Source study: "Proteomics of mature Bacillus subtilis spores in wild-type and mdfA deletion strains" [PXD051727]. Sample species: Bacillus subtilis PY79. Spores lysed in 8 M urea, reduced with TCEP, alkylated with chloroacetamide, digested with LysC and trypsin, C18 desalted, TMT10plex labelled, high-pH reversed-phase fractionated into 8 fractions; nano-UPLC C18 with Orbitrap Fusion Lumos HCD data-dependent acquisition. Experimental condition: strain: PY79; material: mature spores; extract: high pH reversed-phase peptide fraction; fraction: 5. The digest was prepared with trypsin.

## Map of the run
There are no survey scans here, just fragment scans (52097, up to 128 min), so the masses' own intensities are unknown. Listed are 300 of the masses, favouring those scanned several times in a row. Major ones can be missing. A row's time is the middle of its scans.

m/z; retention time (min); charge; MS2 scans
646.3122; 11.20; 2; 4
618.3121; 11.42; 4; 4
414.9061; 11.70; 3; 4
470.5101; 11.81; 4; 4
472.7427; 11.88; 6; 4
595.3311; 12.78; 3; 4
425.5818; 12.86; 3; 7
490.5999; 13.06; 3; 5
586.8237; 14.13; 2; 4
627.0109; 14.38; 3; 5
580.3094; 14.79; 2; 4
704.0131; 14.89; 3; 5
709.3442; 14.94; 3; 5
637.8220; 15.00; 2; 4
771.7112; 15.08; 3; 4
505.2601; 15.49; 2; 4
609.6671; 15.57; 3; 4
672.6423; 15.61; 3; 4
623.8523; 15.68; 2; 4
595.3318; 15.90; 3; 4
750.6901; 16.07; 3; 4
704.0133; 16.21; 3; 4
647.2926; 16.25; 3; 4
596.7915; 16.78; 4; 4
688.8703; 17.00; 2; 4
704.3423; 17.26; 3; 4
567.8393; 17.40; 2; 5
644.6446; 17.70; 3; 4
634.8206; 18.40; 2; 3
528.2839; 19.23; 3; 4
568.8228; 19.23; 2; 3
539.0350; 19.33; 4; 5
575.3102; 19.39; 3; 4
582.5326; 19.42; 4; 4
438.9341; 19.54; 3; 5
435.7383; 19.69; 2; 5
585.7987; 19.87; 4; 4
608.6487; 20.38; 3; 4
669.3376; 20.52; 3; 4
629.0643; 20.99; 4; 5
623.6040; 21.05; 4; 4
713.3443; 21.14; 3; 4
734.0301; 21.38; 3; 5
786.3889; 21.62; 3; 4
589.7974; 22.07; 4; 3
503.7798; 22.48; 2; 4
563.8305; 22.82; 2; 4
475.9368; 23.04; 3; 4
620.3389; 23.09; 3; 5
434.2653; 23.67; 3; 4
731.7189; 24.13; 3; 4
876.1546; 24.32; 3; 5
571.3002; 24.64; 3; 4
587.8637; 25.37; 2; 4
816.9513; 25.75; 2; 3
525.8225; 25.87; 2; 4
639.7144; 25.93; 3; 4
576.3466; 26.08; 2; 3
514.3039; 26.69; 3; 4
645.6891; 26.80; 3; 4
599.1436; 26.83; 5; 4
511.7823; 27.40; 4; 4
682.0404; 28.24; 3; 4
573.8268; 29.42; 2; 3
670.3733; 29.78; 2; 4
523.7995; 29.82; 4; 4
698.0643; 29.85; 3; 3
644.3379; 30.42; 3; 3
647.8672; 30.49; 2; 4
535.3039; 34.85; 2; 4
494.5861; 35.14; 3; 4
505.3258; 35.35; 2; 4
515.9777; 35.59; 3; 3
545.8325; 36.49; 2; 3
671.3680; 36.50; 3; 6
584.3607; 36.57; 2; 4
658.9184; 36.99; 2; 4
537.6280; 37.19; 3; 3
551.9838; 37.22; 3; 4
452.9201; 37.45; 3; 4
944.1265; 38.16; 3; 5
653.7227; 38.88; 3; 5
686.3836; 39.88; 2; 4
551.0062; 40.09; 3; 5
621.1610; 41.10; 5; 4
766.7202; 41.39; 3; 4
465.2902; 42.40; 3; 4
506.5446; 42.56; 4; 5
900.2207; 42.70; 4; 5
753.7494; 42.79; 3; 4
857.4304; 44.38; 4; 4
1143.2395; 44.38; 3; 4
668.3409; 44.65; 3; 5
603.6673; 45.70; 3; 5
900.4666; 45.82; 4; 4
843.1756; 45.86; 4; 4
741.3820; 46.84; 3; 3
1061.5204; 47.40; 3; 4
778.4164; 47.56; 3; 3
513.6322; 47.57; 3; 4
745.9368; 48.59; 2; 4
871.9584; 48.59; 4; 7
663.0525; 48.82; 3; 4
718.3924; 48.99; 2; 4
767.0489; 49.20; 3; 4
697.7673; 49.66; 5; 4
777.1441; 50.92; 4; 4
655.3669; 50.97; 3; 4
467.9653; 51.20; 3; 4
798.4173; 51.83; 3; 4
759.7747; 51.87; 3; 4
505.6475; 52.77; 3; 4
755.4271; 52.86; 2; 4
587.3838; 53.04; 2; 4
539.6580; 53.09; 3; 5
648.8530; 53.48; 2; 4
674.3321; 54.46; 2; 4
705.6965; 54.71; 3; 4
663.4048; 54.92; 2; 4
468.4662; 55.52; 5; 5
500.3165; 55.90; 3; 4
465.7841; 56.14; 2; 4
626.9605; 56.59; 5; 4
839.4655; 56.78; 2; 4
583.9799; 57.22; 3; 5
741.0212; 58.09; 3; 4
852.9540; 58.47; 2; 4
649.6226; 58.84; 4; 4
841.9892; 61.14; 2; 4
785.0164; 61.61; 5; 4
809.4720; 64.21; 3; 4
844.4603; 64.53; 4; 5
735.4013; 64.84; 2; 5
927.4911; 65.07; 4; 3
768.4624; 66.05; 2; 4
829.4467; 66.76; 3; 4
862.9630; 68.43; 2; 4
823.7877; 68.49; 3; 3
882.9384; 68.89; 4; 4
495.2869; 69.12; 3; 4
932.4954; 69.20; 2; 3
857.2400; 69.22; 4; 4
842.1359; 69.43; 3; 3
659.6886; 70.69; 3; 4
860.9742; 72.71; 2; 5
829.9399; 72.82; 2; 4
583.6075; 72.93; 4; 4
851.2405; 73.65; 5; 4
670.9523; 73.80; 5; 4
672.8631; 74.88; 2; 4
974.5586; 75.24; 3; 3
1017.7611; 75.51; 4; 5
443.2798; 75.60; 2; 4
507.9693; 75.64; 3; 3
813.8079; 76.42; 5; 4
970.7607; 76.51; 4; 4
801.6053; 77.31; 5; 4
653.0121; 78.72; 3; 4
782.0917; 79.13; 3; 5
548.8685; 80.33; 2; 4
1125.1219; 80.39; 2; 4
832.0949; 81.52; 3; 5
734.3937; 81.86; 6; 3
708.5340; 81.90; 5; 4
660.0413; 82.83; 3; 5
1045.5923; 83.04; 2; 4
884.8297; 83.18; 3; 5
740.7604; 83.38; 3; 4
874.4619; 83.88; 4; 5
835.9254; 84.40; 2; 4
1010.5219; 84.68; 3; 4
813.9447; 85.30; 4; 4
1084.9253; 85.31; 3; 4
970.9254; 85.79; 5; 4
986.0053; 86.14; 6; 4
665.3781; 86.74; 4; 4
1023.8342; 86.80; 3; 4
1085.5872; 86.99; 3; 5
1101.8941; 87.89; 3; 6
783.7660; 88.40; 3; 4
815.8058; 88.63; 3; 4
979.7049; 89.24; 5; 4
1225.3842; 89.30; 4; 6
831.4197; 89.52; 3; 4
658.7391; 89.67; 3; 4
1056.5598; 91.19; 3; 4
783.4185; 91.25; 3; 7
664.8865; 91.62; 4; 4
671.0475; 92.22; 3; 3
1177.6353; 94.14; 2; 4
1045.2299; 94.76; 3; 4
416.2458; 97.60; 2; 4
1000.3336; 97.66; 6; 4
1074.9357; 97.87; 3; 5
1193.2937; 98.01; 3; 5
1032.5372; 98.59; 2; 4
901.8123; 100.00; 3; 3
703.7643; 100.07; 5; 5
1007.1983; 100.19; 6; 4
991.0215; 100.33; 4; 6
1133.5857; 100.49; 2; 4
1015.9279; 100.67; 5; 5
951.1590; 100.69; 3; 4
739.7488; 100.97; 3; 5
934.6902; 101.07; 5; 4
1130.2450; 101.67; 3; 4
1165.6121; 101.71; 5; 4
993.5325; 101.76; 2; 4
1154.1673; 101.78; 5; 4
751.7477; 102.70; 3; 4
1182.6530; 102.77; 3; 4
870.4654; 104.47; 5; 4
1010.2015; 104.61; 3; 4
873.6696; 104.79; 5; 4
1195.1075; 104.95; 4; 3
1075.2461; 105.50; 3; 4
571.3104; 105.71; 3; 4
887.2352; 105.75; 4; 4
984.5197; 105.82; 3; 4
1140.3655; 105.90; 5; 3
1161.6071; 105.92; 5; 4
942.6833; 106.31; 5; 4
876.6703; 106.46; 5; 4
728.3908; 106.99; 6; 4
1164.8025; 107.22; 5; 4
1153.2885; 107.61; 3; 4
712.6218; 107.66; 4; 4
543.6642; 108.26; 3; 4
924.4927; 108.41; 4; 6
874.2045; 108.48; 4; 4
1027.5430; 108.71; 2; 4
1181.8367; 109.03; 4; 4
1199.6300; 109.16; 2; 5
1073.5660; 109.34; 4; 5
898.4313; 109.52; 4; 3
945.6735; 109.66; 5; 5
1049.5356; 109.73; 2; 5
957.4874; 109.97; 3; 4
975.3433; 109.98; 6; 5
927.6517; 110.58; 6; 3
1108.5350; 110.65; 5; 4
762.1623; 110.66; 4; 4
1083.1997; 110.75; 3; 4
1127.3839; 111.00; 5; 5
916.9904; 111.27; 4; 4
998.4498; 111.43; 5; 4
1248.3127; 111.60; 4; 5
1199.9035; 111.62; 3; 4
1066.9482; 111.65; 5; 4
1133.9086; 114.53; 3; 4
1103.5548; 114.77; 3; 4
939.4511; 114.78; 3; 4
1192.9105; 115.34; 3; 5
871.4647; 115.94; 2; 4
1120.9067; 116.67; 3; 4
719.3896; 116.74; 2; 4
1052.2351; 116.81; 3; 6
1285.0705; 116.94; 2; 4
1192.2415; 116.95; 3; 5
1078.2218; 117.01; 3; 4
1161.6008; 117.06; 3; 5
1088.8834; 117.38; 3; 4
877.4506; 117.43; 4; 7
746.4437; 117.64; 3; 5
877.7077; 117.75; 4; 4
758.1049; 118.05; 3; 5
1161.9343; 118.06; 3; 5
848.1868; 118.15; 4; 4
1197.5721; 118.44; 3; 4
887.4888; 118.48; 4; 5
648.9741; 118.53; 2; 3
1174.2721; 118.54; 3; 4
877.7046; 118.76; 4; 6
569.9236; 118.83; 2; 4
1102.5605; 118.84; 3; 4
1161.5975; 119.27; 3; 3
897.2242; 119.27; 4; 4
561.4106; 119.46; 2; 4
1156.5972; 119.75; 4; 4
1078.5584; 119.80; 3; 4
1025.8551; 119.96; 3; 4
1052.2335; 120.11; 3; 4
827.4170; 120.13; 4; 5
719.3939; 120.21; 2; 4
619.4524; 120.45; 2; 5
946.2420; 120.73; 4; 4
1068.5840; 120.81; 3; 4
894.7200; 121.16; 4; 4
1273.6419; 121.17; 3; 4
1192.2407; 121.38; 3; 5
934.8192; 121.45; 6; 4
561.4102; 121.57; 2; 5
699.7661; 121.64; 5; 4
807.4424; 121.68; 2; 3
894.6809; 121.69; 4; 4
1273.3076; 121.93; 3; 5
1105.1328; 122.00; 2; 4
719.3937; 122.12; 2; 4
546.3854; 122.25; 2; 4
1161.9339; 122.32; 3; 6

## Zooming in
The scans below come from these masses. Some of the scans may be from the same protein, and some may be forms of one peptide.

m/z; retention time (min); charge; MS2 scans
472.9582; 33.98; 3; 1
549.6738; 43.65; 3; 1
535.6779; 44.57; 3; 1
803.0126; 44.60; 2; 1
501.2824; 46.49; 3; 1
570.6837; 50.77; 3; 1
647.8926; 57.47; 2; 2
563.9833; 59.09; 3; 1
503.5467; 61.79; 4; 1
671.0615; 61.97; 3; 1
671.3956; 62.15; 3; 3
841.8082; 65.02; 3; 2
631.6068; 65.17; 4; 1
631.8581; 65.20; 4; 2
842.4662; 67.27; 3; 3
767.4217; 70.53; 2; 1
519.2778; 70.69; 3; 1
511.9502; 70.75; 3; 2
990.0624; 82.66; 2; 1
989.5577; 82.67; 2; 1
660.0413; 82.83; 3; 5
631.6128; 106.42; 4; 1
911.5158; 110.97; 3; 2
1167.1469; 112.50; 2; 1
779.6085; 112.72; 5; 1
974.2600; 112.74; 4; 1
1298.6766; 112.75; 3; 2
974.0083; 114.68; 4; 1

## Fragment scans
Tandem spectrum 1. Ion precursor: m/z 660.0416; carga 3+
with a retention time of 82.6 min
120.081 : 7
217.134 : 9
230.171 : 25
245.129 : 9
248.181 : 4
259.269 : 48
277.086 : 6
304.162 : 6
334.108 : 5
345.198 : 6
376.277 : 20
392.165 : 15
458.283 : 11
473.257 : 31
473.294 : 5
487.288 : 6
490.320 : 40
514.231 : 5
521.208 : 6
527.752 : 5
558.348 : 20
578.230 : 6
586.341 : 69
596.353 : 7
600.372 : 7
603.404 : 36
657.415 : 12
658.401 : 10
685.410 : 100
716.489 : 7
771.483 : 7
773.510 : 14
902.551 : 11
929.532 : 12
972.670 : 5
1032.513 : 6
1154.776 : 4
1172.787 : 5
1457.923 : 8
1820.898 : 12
Match: (tmt)-DQLVPFM(ox)EGLLNK(tmt)
How sure: 0.99
Labelled peaks: {"120.081": "Imm-F", "217.134": "int(PF-CO)", "230.171": "whole tag", "245.129": "int(PF)", "277.086": "int(M(ox)E)", "334.108": "int(M(ox)EG)", "345.198": "b1", "376.277": "y1", "392.165": "int(PFM(ox))", "473.257": "b2", "473.294": "y2-NH3", "490.320": "y2", "521.208": "int(PFM(ox)E)", "558.348": "a3", "578.230": "int(PFM(ox)EG)", "586.341": "b3", "603.404": "y3", "657.415": "a4", "685.410": "b4", "716.489": "y4", "773.510": "y5", "902.551": "y6", "929.532": "b6"}

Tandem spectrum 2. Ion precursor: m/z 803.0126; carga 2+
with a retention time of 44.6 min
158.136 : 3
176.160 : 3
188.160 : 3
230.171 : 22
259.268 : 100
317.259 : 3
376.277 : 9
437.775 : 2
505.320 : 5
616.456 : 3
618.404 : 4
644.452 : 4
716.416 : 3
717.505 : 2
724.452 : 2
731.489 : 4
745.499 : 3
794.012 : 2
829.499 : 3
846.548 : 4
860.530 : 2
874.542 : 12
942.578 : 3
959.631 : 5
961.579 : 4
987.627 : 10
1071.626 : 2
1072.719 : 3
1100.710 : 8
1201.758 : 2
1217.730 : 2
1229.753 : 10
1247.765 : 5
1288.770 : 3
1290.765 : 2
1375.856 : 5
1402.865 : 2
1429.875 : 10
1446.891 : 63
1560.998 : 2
Match: (tmt)-GK(tmt)TELLEK(tmt)
How sure: 0.99
Labelled peaks: {"230.171": "whole tag", "376.277": "y1", "437.775": "b4++", "505.320": "y2", "616.456": "a2", "618.404": "y3", "644.452": "b2", "717.505": "a3", "731.489": "y4", "745.499": "b3", "794.012": "parent-H2O++", "846.548": "a4", "860.530": "y5", "874.542": "b4", "959.631": "a5", "961.579": "y6", "987.627": "b5", "1072.719": "a6", "1100.710": "b6", "1201.758": "a7", "1229.753": "b7"}

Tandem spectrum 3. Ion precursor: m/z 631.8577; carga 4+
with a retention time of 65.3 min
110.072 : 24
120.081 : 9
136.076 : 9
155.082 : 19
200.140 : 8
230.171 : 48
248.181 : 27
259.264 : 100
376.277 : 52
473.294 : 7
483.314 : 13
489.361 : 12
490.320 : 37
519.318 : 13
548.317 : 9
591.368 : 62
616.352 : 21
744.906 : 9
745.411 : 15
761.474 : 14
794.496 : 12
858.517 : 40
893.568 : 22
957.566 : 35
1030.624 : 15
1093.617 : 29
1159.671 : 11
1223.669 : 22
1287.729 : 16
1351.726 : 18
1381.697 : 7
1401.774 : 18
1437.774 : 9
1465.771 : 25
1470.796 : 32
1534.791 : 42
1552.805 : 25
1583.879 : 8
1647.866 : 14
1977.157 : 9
Match: (tmt)-M(ox)GIPTIVHEQNSLPGITNK(tmt) picked at isotope +1
How sure: 0.95
Labelled peaks: {"110.072": "Imm-H", "155.082": "int(PG)", "230.171": "whole tag", "376.277": "y1", "473.294": "y2-NH3", "483.314": "b3-CH4SO", "490.320": "y2", "519.318": "a3", "548.317": "int(PTIVH)", "591.368": "y3", "745.411": "b5", "761.474": "y5", "794.496": "b6-CH4SO", "893.568": "b7-CH4SO", "957.566": "b7", "1030.624": "b8-CH4SO", "1159.671": "b9-CH4SO", "1223.669": "b9", "1287.729": "b10-CH4SO", "1351.726": "b10", "1401.774": "b11-CH4SO", "1437.774": "a11", "1465.771": "b11", "1534.791": "b12-H2O", "1552.805": "b12", "1647.866": "b13-H2O"}

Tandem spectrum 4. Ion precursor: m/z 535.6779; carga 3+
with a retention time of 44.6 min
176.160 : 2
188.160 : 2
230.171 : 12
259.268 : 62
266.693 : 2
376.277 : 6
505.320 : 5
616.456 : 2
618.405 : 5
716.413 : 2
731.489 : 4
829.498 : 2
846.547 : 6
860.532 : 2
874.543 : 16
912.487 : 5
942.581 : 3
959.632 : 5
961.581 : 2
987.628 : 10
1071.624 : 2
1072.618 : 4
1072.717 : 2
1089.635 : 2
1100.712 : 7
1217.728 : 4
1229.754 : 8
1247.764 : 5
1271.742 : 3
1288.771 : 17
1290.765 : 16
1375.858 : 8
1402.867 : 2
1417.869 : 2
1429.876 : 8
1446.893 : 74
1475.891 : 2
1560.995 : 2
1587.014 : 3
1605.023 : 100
Same neutral mass as scan 2, in a different charge state and at about the same time. Recurring here: that scan's b6, b7, y1, y2, y3, y4, y5 and y6.
Match: (tmt)-GK(tmt)TELLEK(tmt)
How sure: 0.99
Labelled peaks: {"230.171": "whole tag", "376.277": "y1", "505.320": "y2", "616.456": "a2", "618.405": "y3", "731.489": "y4", "846.547": "a4", "860.532": "y5", "874.543": "b4", "959.632": "a5", "961.581": "y6", "987.628": "b5", "1072.717": "a6", "1100.712": "b6", "1229.754": "b7", "1605.023": "parent"}

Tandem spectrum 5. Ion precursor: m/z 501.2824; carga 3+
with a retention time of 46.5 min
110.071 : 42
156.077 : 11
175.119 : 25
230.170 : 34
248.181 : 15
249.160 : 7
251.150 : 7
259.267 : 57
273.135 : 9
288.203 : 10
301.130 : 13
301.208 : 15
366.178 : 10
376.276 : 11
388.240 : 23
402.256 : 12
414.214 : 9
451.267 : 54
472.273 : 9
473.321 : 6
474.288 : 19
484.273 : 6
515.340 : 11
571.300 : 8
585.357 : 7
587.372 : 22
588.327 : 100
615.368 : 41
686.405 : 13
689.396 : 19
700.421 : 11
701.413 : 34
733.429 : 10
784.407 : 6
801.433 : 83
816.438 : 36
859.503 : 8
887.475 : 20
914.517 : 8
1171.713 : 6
Match: (tmt)-ASNLADIHYIR
How sure: 0.99
Labelled peaks: {"110.071": "Imm-H", "175.119": "y1", "230.170": "whole tag", "251.150": "int(IH)", "273.135": "int(HY-CO)", "288.203": "y2", "301.130": "int(HY)", "301.208": "b1", "366.178": "int(DIH)", "388.240": "b2", "414.214": "int(IHY)", "451.267": "y3", "474.288": "a3", "484.273": "b3-H2O", "571.300": "y4-NH3", "587.372": "a4", "588.327": "y4", "615.368": "b4", "686.405": "b5", "701.413": "y5", "784.407": "b6-NH3", "801.433": "b6", "816.438": "y6", "887.475": "y7", "914.517": "b7"}

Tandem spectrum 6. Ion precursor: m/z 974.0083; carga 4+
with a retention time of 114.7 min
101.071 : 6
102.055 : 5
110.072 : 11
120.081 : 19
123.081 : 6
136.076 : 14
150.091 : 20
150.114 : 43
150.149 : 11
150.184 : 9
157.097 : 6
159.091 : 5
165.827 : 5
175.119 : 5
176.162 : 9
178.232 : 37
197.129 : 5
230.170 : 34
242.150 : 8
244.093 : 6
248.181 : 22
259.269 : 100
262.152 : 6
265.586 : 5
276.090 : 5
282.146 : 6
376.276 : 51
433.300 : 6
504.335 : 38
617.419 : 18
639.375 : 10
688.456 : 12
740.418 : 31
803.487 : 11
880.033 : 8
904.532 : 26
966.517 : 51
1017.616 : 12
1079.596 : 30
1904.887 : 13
Match: (tmt)-YVFTPEIFM(ox)YLEEQQVGAGGEIQLTDAIQK(tmt) picked at isotope +1
How sure: 0.80
Other candidates: something unlisted - 0.20
Labelled peaks: {"101.071": "Imm-Q", "102.055": "Imm-E", "120.081": "Imm-F", "136.076": "Imm-Y", "157.097": "int(VG)", "230.170": "whole tag", "242.150": "int(IQ)", "244.093": "int(GGE)", "376.276": "y1", "504.335": "y2", "617.419": "y3", "639.375": "b3", "688.456": "y4", "740.418": "b4", "803.487": "y5", "904.532": "y6", "966.517": "b6", "1017.616": "y7", "1079.596": "b7"}

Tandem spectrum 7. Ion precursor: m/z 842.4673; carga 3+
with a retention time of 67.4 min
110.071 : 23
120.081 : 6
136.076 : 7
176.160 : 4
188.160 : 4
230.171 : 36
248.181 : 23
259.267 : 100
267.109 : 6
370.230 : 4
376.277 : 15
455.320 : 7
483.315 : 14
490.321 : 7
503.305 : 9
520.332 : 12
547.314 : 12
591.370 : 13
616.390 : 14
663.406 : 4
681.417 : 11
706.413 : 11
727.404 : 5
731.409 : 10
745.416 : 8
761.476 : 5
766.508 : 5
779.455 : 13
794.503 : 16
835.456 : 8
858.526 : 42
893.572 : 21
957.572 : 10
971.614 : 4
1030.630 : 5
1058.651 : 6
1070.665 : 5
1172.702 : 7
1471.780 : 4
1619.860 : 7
Match: (tmt)-M(ox)GIPTIVHEQ(deam)NSLPGITNK(tmt) picked at isotope +1
How sure: 0.45
Other candidates: (tmt)-M(ox)GIPTIVHEQN(deam)SLPGITNK(tmt) picked at isotope +1 - 0.30; (tmt)-M(ox)GIPTIVHEQNSLPGITNK(tmt) picked at isotope +2 - 0.15
Either deamidation, or the instrument picked a heavier isotope.
Labelled peaks, assuming the first: {"110.071": "Imm-H", "230.171": "whole tag", "370.230": "b2-CH4SO", "376.277": "y1", "483.315": "b3-CH4SO", "490.321": "y2", "547.314": "b3", "591.370": "y3", "681.417": "b5-CH4SO", "727.404": "b5-H2O", "745.416": "b5", "761.476": "y5", "794.503": "b6-CH4SO", "858.526": "y6", "893.572": "b7-CH4SO", "957.572": "b7", "971.614": "y7", "1030.630": "b8-CH4SO", "1058.651": "y8"}

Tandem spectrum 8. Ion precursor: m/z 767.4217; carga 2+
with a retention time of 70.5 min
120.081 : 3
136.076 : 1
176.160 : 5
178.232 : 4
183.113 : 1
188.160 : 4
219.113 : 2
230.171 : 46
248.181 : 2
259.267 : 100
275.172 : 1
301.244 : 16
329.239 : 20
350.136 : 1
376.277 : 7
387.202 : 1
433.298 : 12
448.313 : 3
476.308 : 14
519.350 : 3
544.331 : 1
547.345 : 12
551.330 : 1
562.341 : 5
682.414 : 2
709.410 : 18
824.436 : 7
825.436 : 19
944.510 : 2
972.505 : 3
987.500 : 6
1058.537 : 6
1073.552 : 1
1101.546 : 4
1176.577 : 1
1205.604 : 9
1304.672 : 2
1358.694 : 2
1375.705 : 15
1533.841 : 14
Match: (tmt)-VFAYDFEGK(tmt)
How sure: 0.99
Labelled peaks: {"120.081": "Imm-F", "136.076": "Imm-Y", "219.113": "int(FA)", "230.171": "whole tag", "301.244": "a1", "329.239": "b1", "350.136": "int(AYD)", "376.277": "y1", "433.298": "y2", "448.313": "a2", "476.308": "b2", "519.350": "a3", "544.331": "y3-H2O", "547.345": "b3", "562.341": "y3", "709.410": "y4", "824.436": "y5", "825.436": "b5", "944.510": "a6", "972.505": "b6", "987.500": "y6", "1058.537": "y7", "1073.552": "a7", "1101.546": "b7", "1205.604": "y8", "1533.841": "parent"}

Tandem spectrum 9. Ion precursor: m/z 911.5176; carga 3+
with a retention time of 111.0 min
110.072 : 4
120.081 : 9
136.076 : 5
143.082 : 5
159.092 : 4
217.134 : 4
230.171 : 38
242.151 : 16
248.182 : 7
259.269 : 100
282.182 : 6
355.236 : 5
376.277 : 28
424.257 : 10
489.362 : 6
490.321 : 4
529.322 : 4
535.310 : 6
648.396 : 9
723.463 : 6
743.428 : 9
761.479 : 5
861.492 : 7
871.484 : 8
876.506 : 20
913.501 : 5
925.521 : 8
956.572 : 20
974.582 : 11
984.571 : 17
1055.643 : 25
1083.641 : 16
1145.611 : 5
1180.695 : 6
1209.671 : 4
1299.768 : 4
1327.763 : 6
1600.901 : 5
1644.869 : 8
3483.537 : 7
Match: (tmt)-ELRDQLVPFMEGLLNK(tmt)EEI picked at isotope +1
How sure: 0.90
Labelled peaks: {"120.081": "Imm-F", "230.171": "whole tag", "743.428": "b4", "861.492": "y5", "871.484": "b5", "956.572": "y6-H2O", "974.582": "y6", "984.571": "b6", "1055.643": "a7", "1083.641": "b7", "1180.695": "b8", "1299.768": "a9", "1327.763": "b9", "1644.869": "b12"}

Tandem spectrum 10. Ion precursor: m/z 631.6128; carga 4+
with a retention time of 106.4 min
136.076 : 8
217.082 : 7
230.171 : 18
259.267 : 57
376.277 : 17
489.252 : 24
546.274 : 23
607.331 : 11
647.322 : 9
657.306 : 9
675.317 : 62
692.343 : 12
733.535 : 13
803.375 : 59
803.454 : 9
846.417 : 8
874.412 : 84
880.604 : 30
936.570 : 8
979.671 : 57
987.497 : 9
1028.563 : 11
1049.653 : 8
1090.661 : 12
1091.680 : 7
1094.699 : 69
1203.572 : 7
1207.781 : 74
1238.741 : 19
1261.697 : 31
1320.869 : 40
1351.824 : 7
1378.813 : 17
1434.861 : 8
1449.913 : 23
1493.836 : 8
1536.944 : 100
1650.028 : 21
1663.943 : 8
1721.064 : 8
Match: (tmt)-SGDGEQAISELLDVFK(tmt)K(tmt)
How sure: 0.99
Labelled peaks: {"217.082": "int(SE)", "230.171": "whole tag", "376.277": "y1", "489.252": "b3", "546.274": "b4", "647.322": "a5", "657.306": "b5-H2O", "675.317": "b5", "733.535": "y2", "803.375": "b6", "846.417": "a7", "874.412": "b7", "880.604": "y3", "979.671": "y4", "987.497": "b8", "1094.699": "y5", "1203.572": "b10", "1207.781": "y6", "1320.869": "y7", "1449.913": "y8", "1536.944": "y9", "1650.028": "y10", "1721.064": "y11"}

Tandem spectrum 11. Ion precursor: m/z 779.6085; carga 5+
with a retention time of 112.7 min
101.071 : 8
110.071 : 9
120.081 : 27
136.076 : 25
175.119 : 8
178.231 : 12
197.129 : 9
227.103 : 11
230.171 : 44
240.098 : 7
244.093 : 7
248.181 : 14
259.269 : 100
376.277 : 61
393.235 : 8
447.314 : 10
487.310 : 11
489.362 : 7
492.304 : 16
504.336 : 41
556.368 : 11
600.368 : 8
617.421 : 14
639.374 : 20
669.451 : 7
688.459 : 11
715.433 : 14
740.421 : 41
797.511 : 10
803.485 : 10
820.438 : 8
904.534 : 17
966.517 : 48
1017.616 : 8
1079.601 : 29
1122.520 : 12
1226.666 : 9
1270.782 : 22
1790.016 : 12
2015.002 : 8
Match: (tmt)-YVFTPEIFM(ox)YLEEQQVGAGGEIQLTDAIQK(tmt) picked at isotope +2
How sure: 0.75
Other candidates: something unlisted - 0.25
Labelled peaks: {"101.071": "Imm-Q", "120.081": "Imm-F", "136.076": "Imm-Y", "227.103": "int(PE)", "230.171": "whole tag", "244.093": "int(GGE)", "376.277": "y1", "393.235": "b1", "487.310": "y2-NH3", "492.304": "b2", "504.336": "y2", "617.421": "y3", "639.374": "b3", "688.459": "y4", "740.421": "b4", "803.485": "y5", "904.534": "y6", "966.517": "b6", "1017.616": "y7", "1079.601": "b7", "1226.666": "b8"}

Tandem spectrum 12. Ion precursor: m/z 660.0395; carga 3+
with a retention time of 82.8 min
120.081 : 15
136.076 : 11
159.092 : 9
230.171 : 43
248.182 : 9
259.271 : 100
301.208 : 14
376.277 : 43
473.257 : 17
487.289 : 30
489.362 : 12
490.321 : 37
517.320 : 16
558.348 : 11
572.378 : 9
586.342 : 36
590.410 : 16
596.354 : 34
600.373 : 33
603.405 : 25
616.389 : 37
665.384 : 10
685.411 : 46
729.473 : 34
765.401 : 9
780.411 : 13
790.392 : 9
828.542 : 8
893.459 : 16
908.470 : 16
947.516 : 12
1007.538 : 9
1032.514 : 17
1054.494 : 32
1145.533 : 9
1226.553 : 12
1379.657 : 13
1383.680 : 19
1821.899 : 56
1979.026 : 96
Same precursor as scan 1 and at about the same time. Recurring here: scan 1's b2, b3, b4, y1, y2 and y3.
Match: (tmt)-DQLVPFM(ox)EGLLNK(tmt)
How sure: 0.99
Labelled peaks: {"120.081": "Imm-F", "230.171": "whole tag", "376.277": "y1", "473.257": "b2", "490.321": "y2", "558.348": "a3", "586.342": "b3", "603.405": "y3", "685.411": "b4"}

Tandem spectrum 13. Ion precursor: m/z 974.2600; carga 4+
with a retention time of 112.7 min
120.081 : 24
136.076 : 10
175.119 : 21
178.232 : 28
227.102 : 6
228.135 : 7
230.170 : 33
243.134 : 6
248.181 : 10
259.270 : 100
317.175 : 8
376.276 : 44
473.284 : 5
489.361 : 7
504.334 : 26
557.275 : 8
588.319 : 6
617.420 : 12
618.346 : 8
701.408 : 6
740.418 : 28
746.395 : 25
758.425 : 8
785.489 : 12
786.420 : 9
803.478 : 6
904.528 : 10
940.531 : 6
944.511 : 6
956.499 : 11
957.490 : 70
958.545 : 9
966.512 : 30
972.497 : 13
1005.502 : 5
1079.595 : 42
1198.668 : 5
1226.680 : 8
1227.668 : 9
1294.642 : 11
Match: (tmt)-YVFTPEIFM(ox)YLEEQQVGAGGEIQLTDAIQK(tmt) picked at isotope +2
How sure: 0.85
Other candidates: something unlisted - 0.15
Labelled peaks: {"120.081": "Imm-F", "136.076": "Imm-Y", "228.135": "int(VGA)", "230.170": "whole tag", "376.276": "y1", "504.334": "y2", "617.420": "y3", "740.418": "b4", "803.478": "y5", "904.528": "y6", "966.512": "b6", "1079.595": "b7", "1198.668": "a8", "1226.680": "b8"}

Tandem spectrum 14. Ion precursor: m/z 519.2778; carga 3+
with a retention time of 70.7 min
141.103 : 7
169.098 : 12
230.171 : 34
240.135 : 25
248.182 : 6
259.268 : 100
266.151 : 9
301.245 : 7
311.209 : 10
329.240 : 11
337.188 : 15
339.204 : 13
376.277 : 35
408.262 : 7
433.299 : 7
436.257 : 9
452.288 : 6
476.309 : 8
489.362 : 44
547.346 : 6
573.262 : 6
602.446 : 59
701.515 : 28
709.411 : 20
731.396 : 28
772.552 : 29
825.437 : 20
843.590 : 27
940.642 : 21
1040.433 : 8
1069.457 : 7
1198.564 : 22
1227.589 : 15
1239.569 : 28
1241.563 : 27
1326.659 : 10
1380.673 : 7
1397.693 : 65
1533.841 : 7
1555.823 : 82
Match: (tmt)-VFAYDFEGK(tmt) + a sodium ion in place of a proton (+21.982 Da) (site open)
How sure: 0.40
Other candidates: something unlisted - 0.60
Labelled peaks: {"230.171": "whole tag", "301.245": "a1", "329.240": "b1", "376.277": "y1", "433.299": "y2", "476.309": "b2", "547.346": "b3", "709.411": "y4", "1227.589": "y8", "1555.823": "parent"}

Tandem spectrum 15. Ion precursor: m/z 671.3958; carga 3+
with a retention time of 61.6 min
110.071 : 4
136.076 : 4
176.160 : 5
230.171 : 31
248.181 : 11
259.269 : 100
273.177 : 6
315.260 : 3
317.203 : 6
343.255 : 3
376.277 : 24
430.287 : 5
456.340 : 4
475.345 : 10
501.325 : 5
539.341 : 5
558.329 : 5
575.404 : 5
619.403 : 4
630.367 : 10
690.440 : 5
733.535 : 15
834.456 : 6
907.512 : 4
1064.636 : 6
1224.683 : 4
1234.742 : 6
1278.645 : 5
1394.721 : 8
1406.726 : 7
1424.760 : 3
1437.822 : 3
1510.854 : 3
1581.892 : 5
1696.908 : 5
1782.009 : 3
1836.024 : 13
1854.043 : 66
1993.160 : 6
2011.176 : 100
Match: (tmt)-SLAEFGLSEDK(tmt)K(tmt) picked at isotope +1
How sure: 0.99
Labelled peaks: {"230.171": "whole tag", "317.203": "b1", "376.277": "y1", "430.287": "b2", "501.325": "b3", "630.367": "b4", "733.535": "y2", "834.456": "b6", "1064.636": "y5", "1234.742": "y7", "1278.645": "b10", "1510.854": "y9", "1581.892": "y10", "2011.176": "parent"}

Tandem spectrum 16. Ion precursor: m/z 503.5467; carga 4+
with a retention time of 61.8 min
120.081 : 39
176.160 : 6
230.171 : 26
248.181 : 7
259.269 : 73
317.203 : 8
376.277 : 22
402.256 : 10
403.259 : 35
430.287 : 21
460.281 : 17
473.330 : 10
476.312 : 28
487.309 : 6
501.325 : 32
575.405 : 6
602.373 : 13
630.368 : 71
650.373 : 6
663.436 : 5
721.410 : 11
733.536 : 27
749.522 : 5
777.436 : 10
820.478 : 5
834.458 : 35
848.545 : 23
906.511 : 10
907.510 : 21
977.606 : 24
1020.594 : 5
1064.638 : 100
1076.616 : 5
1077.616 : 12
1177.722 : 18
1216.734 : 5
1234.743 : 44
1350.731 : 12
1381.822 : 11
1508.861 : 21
Match: (tmt)-SLAEFGLSEDK(tmt)K(tmt)
How sure: 0.99
Labelled peaks: {"120.081": "Imm-F", "230.171": "whole tag", "317.203": "b1", "376.277": "y1", "430.287": "b2", "473.330": "a3", "501.325": "b3", "602.373": "a4", "630.368": "b4", "733.536": "y2", "777.436": "b5", "834.458": "b6", "977.606": "y4", "1064.638": "y5", "1177.722": "y6", "1216.734": "y7-H2O", "1234.743": "y7", "1381.822": "y8"}

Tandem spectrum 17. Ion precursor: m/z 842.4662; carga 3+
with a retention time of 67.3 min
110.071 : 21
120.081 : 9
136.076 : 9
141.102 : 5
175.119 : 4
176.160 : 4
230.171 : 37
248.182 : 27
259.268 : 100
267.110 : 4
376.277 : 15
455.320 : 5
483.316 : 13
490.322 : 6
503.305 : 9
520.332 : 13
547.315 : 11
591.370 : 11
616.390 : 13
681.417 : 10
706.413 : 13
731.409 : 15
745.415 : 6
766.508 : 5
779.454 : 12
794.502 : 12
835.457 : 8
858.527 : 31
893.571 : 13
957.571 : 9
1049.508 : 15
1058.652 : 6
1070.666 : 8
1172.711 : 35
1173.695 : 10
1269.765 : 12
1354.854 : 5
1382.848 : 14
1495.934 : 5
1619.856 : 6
Match: (tmt)-M(ox)GIPTIVHEQN(deam)SLPGITNK(tmt) picked at isotope +1
How sure: 0.75
Other candidates: (tmt)-M(ox)GIPTIVHEQ(deam)NSLPGITNK(tmt) picked at isotope +1 - 0.15
Labelled peaks, assuming the first: {"110.071": "Imm-H", "230.171": "whole tag", "376.277": "y1", "483.316": "b3-CH4SO", "490.322": "y2", "547.315": "b3", "591.370": "y3", "681.417": "b5-CH4SO", "745.415": "b5", "794.502": "b6-CH4SO", "858.527": "y6", "893.571": "b7-CH4SO", "957.571": "b7", "1058.652": "y8"}

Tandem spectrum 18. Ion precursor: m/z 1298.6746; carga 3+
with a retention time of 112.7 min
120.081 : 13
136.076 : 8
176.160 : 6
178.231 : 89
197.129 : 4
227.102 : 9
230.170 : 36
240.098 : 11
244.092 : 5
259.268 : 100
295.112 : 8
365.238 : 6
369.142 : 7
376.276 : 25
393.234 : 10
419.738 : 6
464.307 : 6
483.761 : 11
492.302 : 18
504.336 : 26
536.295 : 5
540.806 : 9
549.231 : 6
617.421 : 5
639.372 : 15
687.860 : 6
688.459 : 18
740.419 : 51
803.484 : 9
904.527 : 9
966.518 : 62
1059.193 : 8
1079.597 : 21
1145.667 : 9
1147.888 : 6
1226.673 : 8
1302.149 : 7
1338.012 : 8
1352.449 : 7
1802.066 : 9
Match: (tmt)-YVFTPEIFM(ox)YLEEQQVGAGGEIQLTDAIQK(tmt) picked at isotope +2
How sure: 0.70
Other candidates: (tmt)-YVFTPEIFM(ox)YLEEQ(deam)QVGAGGEIQLTDAIQK(tmt) picked at isotope +1 - 0.10; (tmt)-YVFTPEIFM(ox)YLEEQQ(deam)VGAGGEIQLTDAIQK(tmt) picked at isotope +1 - 0.10
Either deamidation, or the instrument picked a heavier isotope.
Labelled peaks, assuming the first: {"120.081": "Imm-F", "136.076": "Imm-Y", "227.102": "int(PE)", "230.170": "whole tag", "244.092": "int(GGE)", "295.112": "int(FM(ox))", "365.238": "a1", "376.276": "y1", "393.234": "b1", "464.307": "a2", "492.302": "b2", "504.336": "y2", "617.421": "y3", "639.372": "b3", "688.459": "y4", "740.419": "b4", "803.484": "y5", "904.527": "y6", "966.518": "b6", "1079.597": "b7", "1145.667": "y8", "1226.673": "b8"}

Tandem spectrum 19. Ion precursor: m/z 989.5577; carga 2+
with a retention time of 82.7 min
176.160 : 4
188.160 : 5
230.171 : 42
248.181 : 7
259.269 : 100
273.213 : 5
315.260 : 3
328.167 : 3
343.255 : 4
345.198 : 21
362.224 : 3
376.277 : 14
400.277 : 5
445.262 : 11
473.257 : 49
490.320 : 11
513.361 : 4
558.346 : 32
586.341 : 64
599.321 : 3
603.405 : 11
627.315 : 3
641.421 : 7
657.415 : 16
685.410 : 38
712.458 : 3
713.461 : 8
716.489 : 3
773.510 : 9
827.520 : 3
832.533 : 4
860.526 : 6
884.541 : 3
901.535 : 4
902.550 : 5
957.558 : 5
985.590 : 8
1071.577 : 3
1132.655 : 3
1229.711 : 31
Same neutral mass as scan 1, in a different charge state and at about the same time. The peaks in common include scan 1's b3, b4, y1, y2, y3, y4, y5 and y6.
Match: (tmt)-DQLVPFM(ox)EGLLNK(tmt)
How sure: 0.99
Labelled peaks: {"230.171": "whole tag", "345.198": "b1", "376.277": "y1", "445.262": "a2", "473.257": "b2", "490.320": "y2", "558.346": "a3", "586.341": "b3", "603.405": "y3", "657.415": "a4", "685.410": "b4", "716.489": "y4", "773.510": "y5", "884.541": "y6-H2O", "902.550": "y6", "957.558": "parent-CH4SO++", "985.590": "y7-CH4SO", "1132.655": "y8-CH4SO", "1229.711": "y9-CH4SO"}

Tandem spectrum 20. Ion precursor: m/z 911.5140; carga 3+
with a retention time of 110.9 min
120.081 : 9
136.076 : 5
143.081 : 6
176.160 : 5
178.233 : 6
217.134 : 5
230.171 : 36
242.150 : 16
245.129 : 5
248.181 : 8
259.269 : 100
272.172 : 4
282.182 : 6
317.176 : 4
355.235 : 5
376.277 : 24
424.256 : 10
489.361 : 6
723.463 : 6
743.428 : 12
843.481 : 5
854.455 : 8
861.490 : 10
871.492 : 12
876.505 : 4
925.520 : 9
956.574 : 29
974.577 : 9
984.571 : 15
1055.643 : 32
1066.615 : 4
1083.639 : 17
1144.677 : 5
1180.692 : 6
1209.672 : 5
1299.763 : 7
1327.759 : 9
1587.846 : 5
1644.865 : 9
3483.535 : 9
Match: (tmt)-ELRDQLVPFMEGLLNK(tmt)EEI picked at isotope +1
How sure: 0.99
Labelled peaks: {"120.081": "Imm-F", "230.171": "whole tag", "743.428": "b4", "843.481": "y5-H2O", "854.455": "b5-NH3", "861.490": "y5", "871.492": "b5", "956.574": "a6", "974.577": "y6", "984.571": "b6", "1055.643": "a7", "1066.615": "b7-NH3", "1083.639": "b7", "1144.677": "y8", "1180.692": "b8", "1299.763": "a9", "1327.759": "b9", "1587.846": "b11", "1644.865": "b12"}

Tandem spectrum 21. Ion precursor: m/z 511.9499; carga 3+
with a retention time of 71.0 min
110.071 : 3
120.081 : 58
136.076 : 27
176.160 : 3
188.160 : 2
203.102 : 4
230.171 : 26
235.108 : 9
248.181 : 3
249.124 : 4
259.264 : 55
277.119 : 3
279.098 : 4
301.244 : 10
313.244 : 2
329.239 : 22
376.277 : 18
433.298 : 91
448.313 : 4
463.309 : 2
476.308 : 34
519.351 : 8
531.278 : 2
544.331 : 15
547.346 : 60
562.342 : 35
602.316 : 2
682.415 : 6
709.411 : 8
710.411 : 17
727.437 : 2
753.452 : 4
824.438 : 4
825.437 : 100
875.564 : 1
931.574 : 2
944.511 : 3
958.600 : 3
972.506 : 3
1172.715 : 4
Same neutral mass as scan 8, in a different charge state and at about the same time. Recurring here: scan 8's b3, b5, b6, y1, y2, y3, y4 and y5.
Match: (tmt)-VFAYDFEGK(tmt)
How sure: 0.99
Labelled peaks: {"120.081": "Imm-F", "136.076": "Imm-Y", "230.171": "whole tag", "235.108": "int(AY)", "249.124": "int(FE-CO)", "277.119": "int(FE)", "279.098": "int(YD)", "301.244": "a1", "329.239": "b1", "376.277": "y1", "433.298": "y2", "448.313": "a2", "476.308": "b2", "519.351": "a3", "544.331": "y3-H2O", "547.346": "b3", "562.342": "y3", "682.415": "a4", "709.411": "y4", "710.411": "b4", "824.438": "y5", "825.437": "b5", "944.511": "a6", "972.506": "b6"}

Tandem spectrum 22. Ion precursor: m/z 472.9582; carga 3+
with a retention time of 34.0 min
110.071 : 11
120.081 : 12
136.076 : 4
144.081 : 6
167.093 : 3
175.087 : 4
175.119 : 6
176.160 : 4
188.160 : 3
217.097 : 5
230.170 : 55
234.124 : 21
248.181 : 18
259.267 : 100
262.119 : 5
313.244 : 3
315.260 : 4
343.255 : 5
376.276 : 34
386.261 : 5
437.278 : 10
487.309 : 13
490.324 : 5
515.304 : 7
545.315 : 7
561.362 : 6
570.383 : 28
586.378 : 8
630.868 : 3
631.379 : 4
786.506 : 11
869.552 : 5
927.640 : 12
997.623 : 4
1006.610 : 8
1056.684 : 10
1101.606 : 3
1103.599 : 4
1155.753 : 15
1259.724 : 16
Match: NFVEK(tmt)PPK(tmt)
How sure: 0.99
Labelled peaks: {"120.081": "Imm-F", "230.170": "whole tag", "234.124": "a2", "262.119": "b2", "376.276": "y1", "570.383": "y3", "586.378": "int(VEK(tmt))", "927.640": "y4", "1056.684": "y5", "1155.753": "y6"}

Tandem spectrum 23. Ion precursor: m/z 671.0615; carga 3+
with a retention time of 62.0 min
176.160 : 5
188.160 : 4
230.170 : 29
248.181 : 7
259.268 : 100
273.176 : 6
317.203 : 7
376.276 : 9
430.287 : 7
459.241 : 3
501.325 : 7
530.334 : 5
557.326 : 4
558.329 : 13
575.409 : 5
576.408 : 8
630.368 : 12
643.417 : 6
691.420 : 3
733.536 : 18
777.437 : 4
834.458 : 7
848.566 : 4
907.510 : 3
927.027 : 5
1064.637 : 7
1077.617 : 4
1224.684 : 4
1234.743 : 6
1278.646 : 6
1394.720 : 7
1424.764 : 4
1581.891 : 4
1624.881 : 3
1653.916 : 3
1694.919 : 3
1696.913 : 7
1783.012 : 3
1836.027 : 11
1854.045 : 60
Same neutral mass as scan 16, at another charge and at about the same time. Shared peaks include scan 16's b3, b4, b5, b6, y1, y2, y5 and y7.
Match: (tmt)-SLAEFGLSEDK(tmt)K(tmt)
How sure: 0.99
Labelled peaks: {"230.170": "whole tag", "317.203": "b1", "376.276": "y1", "430.287": "b2", "501.325": "b3", "630.368": "b4", "733.536": "y2", "777.437": "b5", "834.458": "b6", "848.566": "y3", "1064.637": "y5", "1234.743": "y7", "1278.646": "b10", "1581.891": "y10"}

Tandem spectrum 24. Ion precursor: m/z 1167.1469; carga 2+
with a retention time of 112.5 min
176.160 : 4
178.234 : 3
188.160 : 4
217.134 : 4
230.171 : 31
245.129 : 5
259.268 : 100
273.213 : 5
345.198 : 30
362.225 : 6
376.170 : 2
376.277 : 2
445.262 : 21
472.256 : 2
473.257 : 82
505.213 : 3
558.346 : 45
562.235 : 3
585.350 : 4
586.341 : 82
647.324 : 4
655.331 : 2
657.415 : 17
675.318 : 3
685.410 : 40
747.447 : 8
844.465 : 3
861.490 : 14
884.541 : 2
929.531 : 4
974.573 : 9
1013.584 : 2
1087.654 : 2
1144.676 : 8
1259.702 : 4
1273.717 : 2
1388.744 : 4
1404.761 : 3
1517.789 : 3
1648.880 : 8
Against scan 1, this peptide measures about 355.18 Da heavier. The peaks in common include that scan's b1, b2, b3, b4 and b6.
Match: (tmt)-DQLVPFMEGLLNK(tmt)EEI
How sure: 0.99
Labelled peaks: {"217.134": "int(PF-CO)", "230.171": "whole tag", "245.129": "int(PF)", "345.198": "b1", "376.170": "int(PFM)", "445.262": "a2", "473.257": "b2", "505.213": "int(PFME)", "558.346": "a3", "562.235": "int(PFMEG)", "586.341": "b3", "657.415": "a4", "675.318": "int(PFMEGL)", "685.410": "b4", "747.447": "y4", "844.465": "y5-NH3", "861.490": "y5", "929.531": "b6", "974.573": "y6", "1087.654": "y7", "1144.676": "y8", "1273.717": "y9", "1404.761": "y10", "1648.880": "y12"}

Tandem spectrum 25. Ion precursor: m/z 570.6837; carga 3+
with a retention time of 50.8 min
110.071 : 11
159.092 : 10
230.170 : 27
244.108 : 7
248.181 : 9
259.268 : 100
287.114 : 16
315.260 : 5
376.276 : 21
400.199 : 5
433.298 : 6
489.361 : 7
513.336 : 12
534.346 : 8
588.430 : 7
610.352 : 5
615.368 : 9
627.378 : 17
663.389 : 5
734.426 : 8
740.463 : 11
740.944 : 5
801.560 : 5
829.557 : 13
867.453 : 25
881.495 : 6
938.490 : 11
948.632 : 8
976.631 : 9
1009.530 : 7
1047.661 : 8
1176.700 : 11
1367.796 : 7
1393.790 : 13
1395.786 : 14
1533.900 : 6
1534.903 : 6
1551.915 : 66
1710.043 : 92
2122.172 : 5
Match: (tmt)-SLGQHDAAIVLK(tmt)
How sure: 0.95
Labelled peaks: {"110.071": "Imm-H", "230.170": "whole tag", "376.276": "y1", "489.361": "y2", "588.430": "y3", "615.368": "b4", "867.453": "b6", "938.490": "b7", "1009.530": "b8", "1710.043": "parent"}
Further peaks fit a co-eluting peptide: (tmt)-LK(tmt)EFAETGK(tmt) [z=3] - y2 433.298, y3 534.346, y4 663.389, y5 734.426, b3 829.557, y6 881.495, b4 976.631, b5 1047.661, b6 1176.700, y8 1367.796

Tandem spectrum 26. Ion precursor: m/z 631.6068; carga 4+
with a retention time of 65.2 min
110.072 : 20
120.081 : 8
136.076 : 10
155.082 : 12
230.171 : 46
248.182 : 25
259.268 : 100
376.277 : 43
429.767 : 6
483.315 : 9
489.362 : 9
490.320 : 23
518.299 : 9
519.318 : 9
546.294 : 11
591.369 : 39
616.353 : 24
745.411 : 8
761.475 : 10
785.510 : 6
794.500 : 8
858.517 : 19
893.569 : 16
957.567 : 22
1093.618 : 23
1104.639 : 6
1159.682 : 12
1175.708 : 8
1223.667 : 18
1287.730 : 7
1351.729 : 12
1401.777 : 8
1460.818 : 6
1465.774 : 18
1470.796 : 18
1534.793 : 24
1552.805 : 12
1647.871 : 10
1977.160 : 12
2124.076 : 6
Match: (tmt)-M(ox)GIPTIVHEQNSLPGITNK(tmt)
How sure: 0.99
Labelled peaks: {"110.072": "Imm-H", "155.082": "int(PG)", "230.171": "whole tag", "376.277": "y1", "429.767": "y6++", "483.315": "b3-CH4SO", "490.320": "y2", "519.318": "a3", "591.369": "y3", "745.411": "b5", "761.475": "y5", "794.500": "b6-CH4SO", "893.569": "b7-CH4SO", "957.567": "b7", "1223.667": "b9", "1287.730": "b10-CH4SO", "1351.729": "b10", "1401.777": "b11-CH4SO", "1465.774": "b11", "1534.793": "b12-H2O", "1552.805": "b12", "1647.871": "b13-H2O"}

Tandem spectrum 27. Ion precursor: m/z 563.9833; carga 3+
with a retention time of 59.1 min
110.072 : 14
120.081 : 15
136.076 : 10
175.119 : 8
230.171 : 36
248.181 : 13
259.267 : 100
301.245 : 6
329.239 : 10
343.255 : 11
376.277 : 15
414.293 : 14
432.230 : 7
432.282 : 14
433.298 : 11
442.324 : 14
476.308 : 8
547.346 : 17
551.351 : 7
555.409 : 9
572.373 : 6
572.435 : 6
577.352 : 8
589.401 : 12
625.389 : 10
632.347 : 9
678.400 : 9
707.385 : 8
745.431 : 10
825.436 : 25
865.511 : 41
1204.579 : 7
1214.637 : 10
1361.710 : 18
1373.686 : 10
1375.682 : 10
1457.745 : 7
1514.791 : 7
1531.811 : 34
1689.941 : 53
Relative to scan 8, this peptide measures about 156.10 Da heavier. The peaks in common include that scan's b1, b2, b3 and b5. Shifted by that mass: scan 8's y2 to 589.401 (y3 here), y4 to 865.511 (y5 here), y7 to 1214.637 (y8 here), y8 to 1361.710 (y9 here).
Match: (tmt)-VFAYDFEGK(tmt)R
How sure: 0.99
Labelled peaks: {"120.081": "Imm-F", "136.076": "Imm-Y", "175.119": "y1", "230.171": "whole tag", "301.245": "a1", "329.239": "b1", "476.308": "b2", "547.346": "b3", "572.373": "y3-NH3", "589.401": "y3", "825.436": "b5", "865.511": "y5", "1214.637": "y8", "1361.710": "y9", "1689.941": "parent"}

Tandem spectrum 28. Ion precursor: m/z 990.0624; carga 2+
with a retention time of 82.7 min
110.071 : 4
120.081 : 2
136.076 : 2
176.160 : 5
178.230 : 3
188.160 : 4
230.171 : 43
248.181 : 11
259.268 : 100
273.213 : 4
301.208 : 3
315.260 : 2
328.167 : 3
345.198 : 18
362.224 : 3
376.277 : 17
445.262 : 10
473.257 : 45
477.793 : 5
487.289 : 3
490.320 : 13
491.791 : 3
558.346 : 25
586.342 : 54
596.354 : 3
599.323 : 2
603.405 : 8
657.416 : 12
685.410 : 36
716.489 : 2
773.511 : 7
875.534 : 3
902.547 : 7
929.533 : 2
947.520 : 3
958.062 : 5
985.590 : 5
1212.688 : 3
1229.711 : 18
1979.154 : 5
Match: (tmt)-DQLVPFM(ox)EGLLNK(tmt) picked at isotope +1
How sure: 0.99
Labelled peaks: {"120.081": "Imm-F", "230.171": "whole tag", "345.198": "b1", "376.277": "y1", "445.262": "a2", "473.257": "b2", "490.320": "y2", "558.346": "a3", "586.342": "b3", "603.405": "y3", "657.416": "a4", "685.410": "b4", "716.489": "y4", "773.511": "y5", "902.547": "y6", "929.533": "b6", "985.590": "y7-CH4SO", "1229.711": "y9-CH4SO"}

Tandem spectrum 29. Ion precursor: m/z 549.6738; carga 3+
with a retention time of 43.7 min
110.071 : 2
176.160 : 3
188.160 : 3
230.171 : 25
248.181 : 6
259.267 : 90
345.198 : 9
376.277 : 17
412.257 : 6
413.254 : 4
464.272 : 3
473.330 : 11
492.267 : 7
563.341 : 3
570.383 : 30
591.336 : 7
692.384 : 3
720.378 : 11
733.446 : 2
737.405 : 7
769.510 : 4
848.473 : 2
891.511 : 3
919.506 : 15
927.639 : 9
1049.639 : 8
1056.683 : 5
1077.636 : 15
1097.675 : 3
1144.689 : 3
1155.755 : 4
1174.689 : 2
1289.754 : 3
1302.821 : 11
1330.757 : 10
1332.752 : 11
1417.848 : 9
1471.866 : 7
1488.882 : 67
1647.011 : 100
Relative to scan 22, the neutral mass is about 230.15 Da heavier. Recurring here: scan 22's y1, y3, y4, y5 and y6. Shifted by that mass: that scan's b2 to 492.267.
Match: (tmt)-N(deam)FVEK(tmt)PPK(tmt)
How sure: 0.99
Labelled peaks: {"230.171": "whole tag", "345.198": "b1", "376.277": "y1", "464.272": "a2", "473.330": "y2", "492.267": "b2", "563.341": "a3", "570.383": "y3", "591.336": "b3", "692.384": "a4", "720.378": "b4", "733.446": "int(FVEK(tmt))", "927.639": "y4", "1049.639": "a5", "1056.683": "y5", "1077.636": "b5", "1155.755": "y6", "1174.689": "b6", "1302.821": "y7", "1647.011": "parent"}

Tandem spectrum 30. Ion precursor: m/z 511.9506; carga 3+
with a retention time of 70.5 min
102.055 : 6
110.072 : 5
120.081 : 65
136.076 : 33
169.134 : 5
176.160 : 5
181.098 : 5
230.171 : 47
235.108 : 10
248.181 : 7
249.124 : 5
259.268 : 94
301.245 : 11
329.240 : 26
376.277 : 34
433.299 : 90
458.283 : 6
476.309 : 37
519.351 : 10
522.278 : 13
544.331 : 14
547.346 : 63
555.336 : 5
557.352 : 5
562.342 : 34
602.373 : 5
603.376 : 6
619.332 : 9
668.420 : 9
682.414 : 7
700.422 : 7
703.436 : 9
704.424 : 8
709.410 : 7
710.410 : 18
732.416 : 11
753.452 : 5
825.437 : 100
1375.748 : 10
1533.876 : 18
The same neutral mass as scan 8, at another charge and at about the same time. Recurring here: that scan's b1, b2, b3, b5, y1, y2, y3 and y4.
Match: (tmt)-VFAYDFEGK(tmt)
How sure: 0.99
Labelled peaks: {"102.055": "Imm-E", "120.081": "Imm-F", "136.076": "Imm-Y", "230.171": "whole tag", "235.108": "int(AY)", "301.245": "a1", "329.240": "b1", "376.277": "y1", "433.299": "y2", "476.309": "b2", "519.351": "a3", "544.331": "y3-H2O", "547.346": "b3", "562.342": "y3", "682.414": "a4", "709.410": "y4", "710.410": "b4", "825.437": "b5"}

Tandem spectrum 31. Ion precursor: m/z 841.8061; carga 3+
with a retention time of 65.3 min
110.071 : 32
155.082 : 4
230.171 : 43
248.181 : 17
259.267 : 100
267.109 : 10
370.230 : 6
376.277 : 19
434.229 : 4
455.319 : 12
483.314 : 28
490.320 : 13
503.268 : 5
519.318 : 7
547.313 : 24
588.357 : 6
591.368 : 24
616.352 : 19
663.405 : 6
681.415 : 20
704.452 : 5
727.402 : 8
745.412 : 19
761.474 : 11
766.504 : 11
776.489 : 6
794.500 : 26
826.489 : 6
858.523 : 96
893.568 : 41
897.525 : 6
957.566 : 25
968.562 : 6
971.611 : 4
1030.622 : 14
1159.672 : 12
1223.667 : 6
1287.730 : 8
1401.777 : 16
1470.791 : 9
The same neutral mass as scan 26, in a different charge state and at about the same time. Recurring here: that scan's b5, b7, b9, y1, y2, y3 and y5.
Match: (tmt)-M(ox)GIPTIVHEQNSLPGITNK(tmt)
How sure: 0.99
Labelled peaks: {"110.071": "Imm-H", "155.082": "int(PG)", "230.171": "whole tag", "267.109": "int(HE)", "370.230": "b2-CH4SO", "376.277": "y1", "434.229": "b2", "483.314": "b3-CH4SO", "490.320": "y2", "519.318": "a3", "547.313": "b3", "591.368": "y3", "681.415": "b5-CH4SO", "704.452": "y4", "727.402": "b5-H2O", "745.412": "b5", "761.474": "y5", "794.500": "b6-CH4SO", "858.523": "y6", "893.568": "b7-CH4SO", "957.566": "b7", "971.611": "y7", "1030.622": "b8-CH4SO", "1159.672": "b9-CH4SO", "1223.667": "b9", "1287.730": "b10-CH4SO", "1401.777": "b11-CH4SO"}

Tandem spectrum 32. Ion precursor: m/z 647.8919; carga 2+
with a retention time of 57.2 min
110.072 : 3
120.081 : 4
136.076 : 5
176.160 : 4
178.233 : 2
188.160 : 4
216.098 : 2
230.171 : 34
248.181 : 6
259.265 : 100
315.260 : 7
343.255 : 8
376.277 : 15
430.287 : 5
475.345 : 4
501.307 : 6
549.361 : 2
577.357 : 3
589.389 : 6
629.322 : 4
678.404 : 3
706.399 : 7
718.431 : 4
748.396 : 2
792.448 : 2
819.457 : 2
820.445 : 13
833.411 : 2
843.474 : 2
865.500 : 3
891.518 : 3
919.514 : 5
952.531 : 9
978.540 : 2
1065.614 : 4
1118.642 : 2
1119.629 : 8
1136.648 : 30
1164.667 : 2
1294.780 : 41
Match: (tmt)-LSFENVK(tmt)
How sure: 0.99
Labelled peaks: {"120.081": "Imm-F", "230.171": "whole tag", "315.260": "a1", "343.255": "b1", "376.277": "y1", "430.287": "b2", "475.345": "y2", "549.361": "a3", "577.357": "b3", "589.389": "y3", "678.404": "a4", "706.399": "b4", "718.431": "y4", "792.448": "a5", "820.445": "b5", "865.500": "y5", "891.518": "a6", "919.514": "b6", "952.531": "y6", "1294.780": "parent"}

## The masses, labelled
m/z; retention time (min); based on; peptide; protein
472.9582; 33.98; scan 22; NFVEK(tmt)PPK(tmt); gtaB
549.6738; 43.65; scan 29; (tmt)-N(deam)FVEK(tmt)PPK(tmt); gtaB
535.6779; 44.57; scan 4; (tmt)-GK(tmt)TELLEK(tmt); gtaB
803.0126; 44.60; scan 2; (tmt)-GK(tmt)TELLEK(tmt); gtaB
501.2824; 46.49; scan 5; (tmt)-ASNLADIHYIR; gtaB
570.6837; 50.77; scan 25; (tmt)-SLGQHDAAIVLK(tmt); murG
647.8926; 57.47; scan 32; (tmt)-LSFENVK(tmt); murG
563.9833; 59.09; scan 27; (tmt)-VFAYDFEGK(tmt)R; gtaB
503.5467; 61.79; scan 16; (tmt)-SLAEFGLSEDK(tmt)K(tmt); murG
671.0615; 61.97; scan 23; (tmt)-SLAEFGLSEDK(tmt)K(tmt); murG
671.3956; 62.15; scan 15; (tmt)-SLAEFGLSEDK(tmt)K(tmt) picked at isotope +1; murG
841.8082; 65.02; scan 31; (tmt)-M(ox)GIPTIVHEQNSLPGITNK(tmt); murG
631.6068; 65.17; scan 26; (tmt)-M(ox)GIPTIVHEQNSLPGITNK(tmt); murG
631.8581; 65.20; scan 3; (tmt)-M(ox)GIPTIVHEQNSLPGITNK(tmt) picked at isotope +1; murG
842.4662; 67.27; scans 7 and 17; (tmt)-M(ox)GIPTIVHEQN(deam)SLPGITNK(tmt) picked at isotope +1 (uncertain); murG
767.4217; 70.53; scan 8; (tmt)-VFAYDFEGK(tmt); gtaB
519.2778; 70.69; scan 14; (tmt)-VFAYDFEGK(tmt), carrying a sodium ion in place of a proton (+21.982 Da) at an undetermined site (only a guess); gtaB, if the peptide is right
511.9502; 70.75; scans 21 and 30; (tmt)-VFAYDFEGK(tmt); gtaB
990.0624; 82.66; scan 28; (tmt)-DQLVPFM(ox)EGLLNK(tmt) picked at isotope +1; gtaB
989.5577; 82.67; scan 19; (tmt)-DQLVPFM(ox)EGLLNK(tmt); gtaB
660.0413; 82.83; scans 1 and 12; (tmt)-DQLVPFM(ox)EGLLNK(tmt); gtaB
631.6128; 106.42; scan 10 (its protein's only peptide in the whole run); (tmt)-SGDGEQAISELLDVFK(tmt)K(tmt); csoR (rests on one peptide)
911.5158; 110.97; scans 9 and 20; (tmt)-ELRDQLVPFMEGLLNK(tmt)EEI picked at isotope +1; gtaB
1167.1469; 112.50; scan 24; (tmt)-DQLVPFMEGLLNK(tmt)EEI; gtaB
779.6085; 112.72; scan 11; (tmt)-YVFTPEIFM(ox)YLEEQQVGAGGEIQLTDAIQK(tmt) picked at isotope +2 (uncertain); gtaB, if the peptide is right
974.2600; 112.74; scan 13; (tmt)-YVFTPEIFM(ox)YLEEQQVGAGGEIQLTDAIQK(tmt) picked at isotope +2; gtaB
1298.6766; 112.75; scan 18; (tmt)-YVFTPEIFM(ox)YLEEQQVGAGGEIQLTDAIQK(tmt) picked at isotope +2 (uncertain); gtaB
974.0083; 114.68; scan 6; (tmt)-YVFTPEIFM(ox)YLEEQQVGAGGEIQLTDAIQK(tmt) picked at isotope +1 (uncertain); gtaB, if the peptide is right

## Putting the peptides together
- Scans 1, 2, 4, 5, 8, 9, 12, 13, 18, 19, 20, 21, 22, 24, 27, 28, 29 and 30: 9 peptides of UTP--glucose-1-phosphate uridylyltransferase (gtaB, Q05852). These scans cover residues 82-89, 93-103, 187-194, 207-236, 243-252 and 274-292 of its 292 residues. Scans 6, 11 and 14 may belong here too.
- Scans 3, 7, 15, 16, 17, 23, 25, 26, 31 and 32: 4 peptides of UDP-N-acetylglucosamine--N-acetylmuramyl-(pentapeptide) pyrophosphoryl-undecaprenol N-acetylglucosamine transferase (murG, P37585). These scans cover residues 66-72, 114-132, 176-187 and 301-312 of its 363 residues.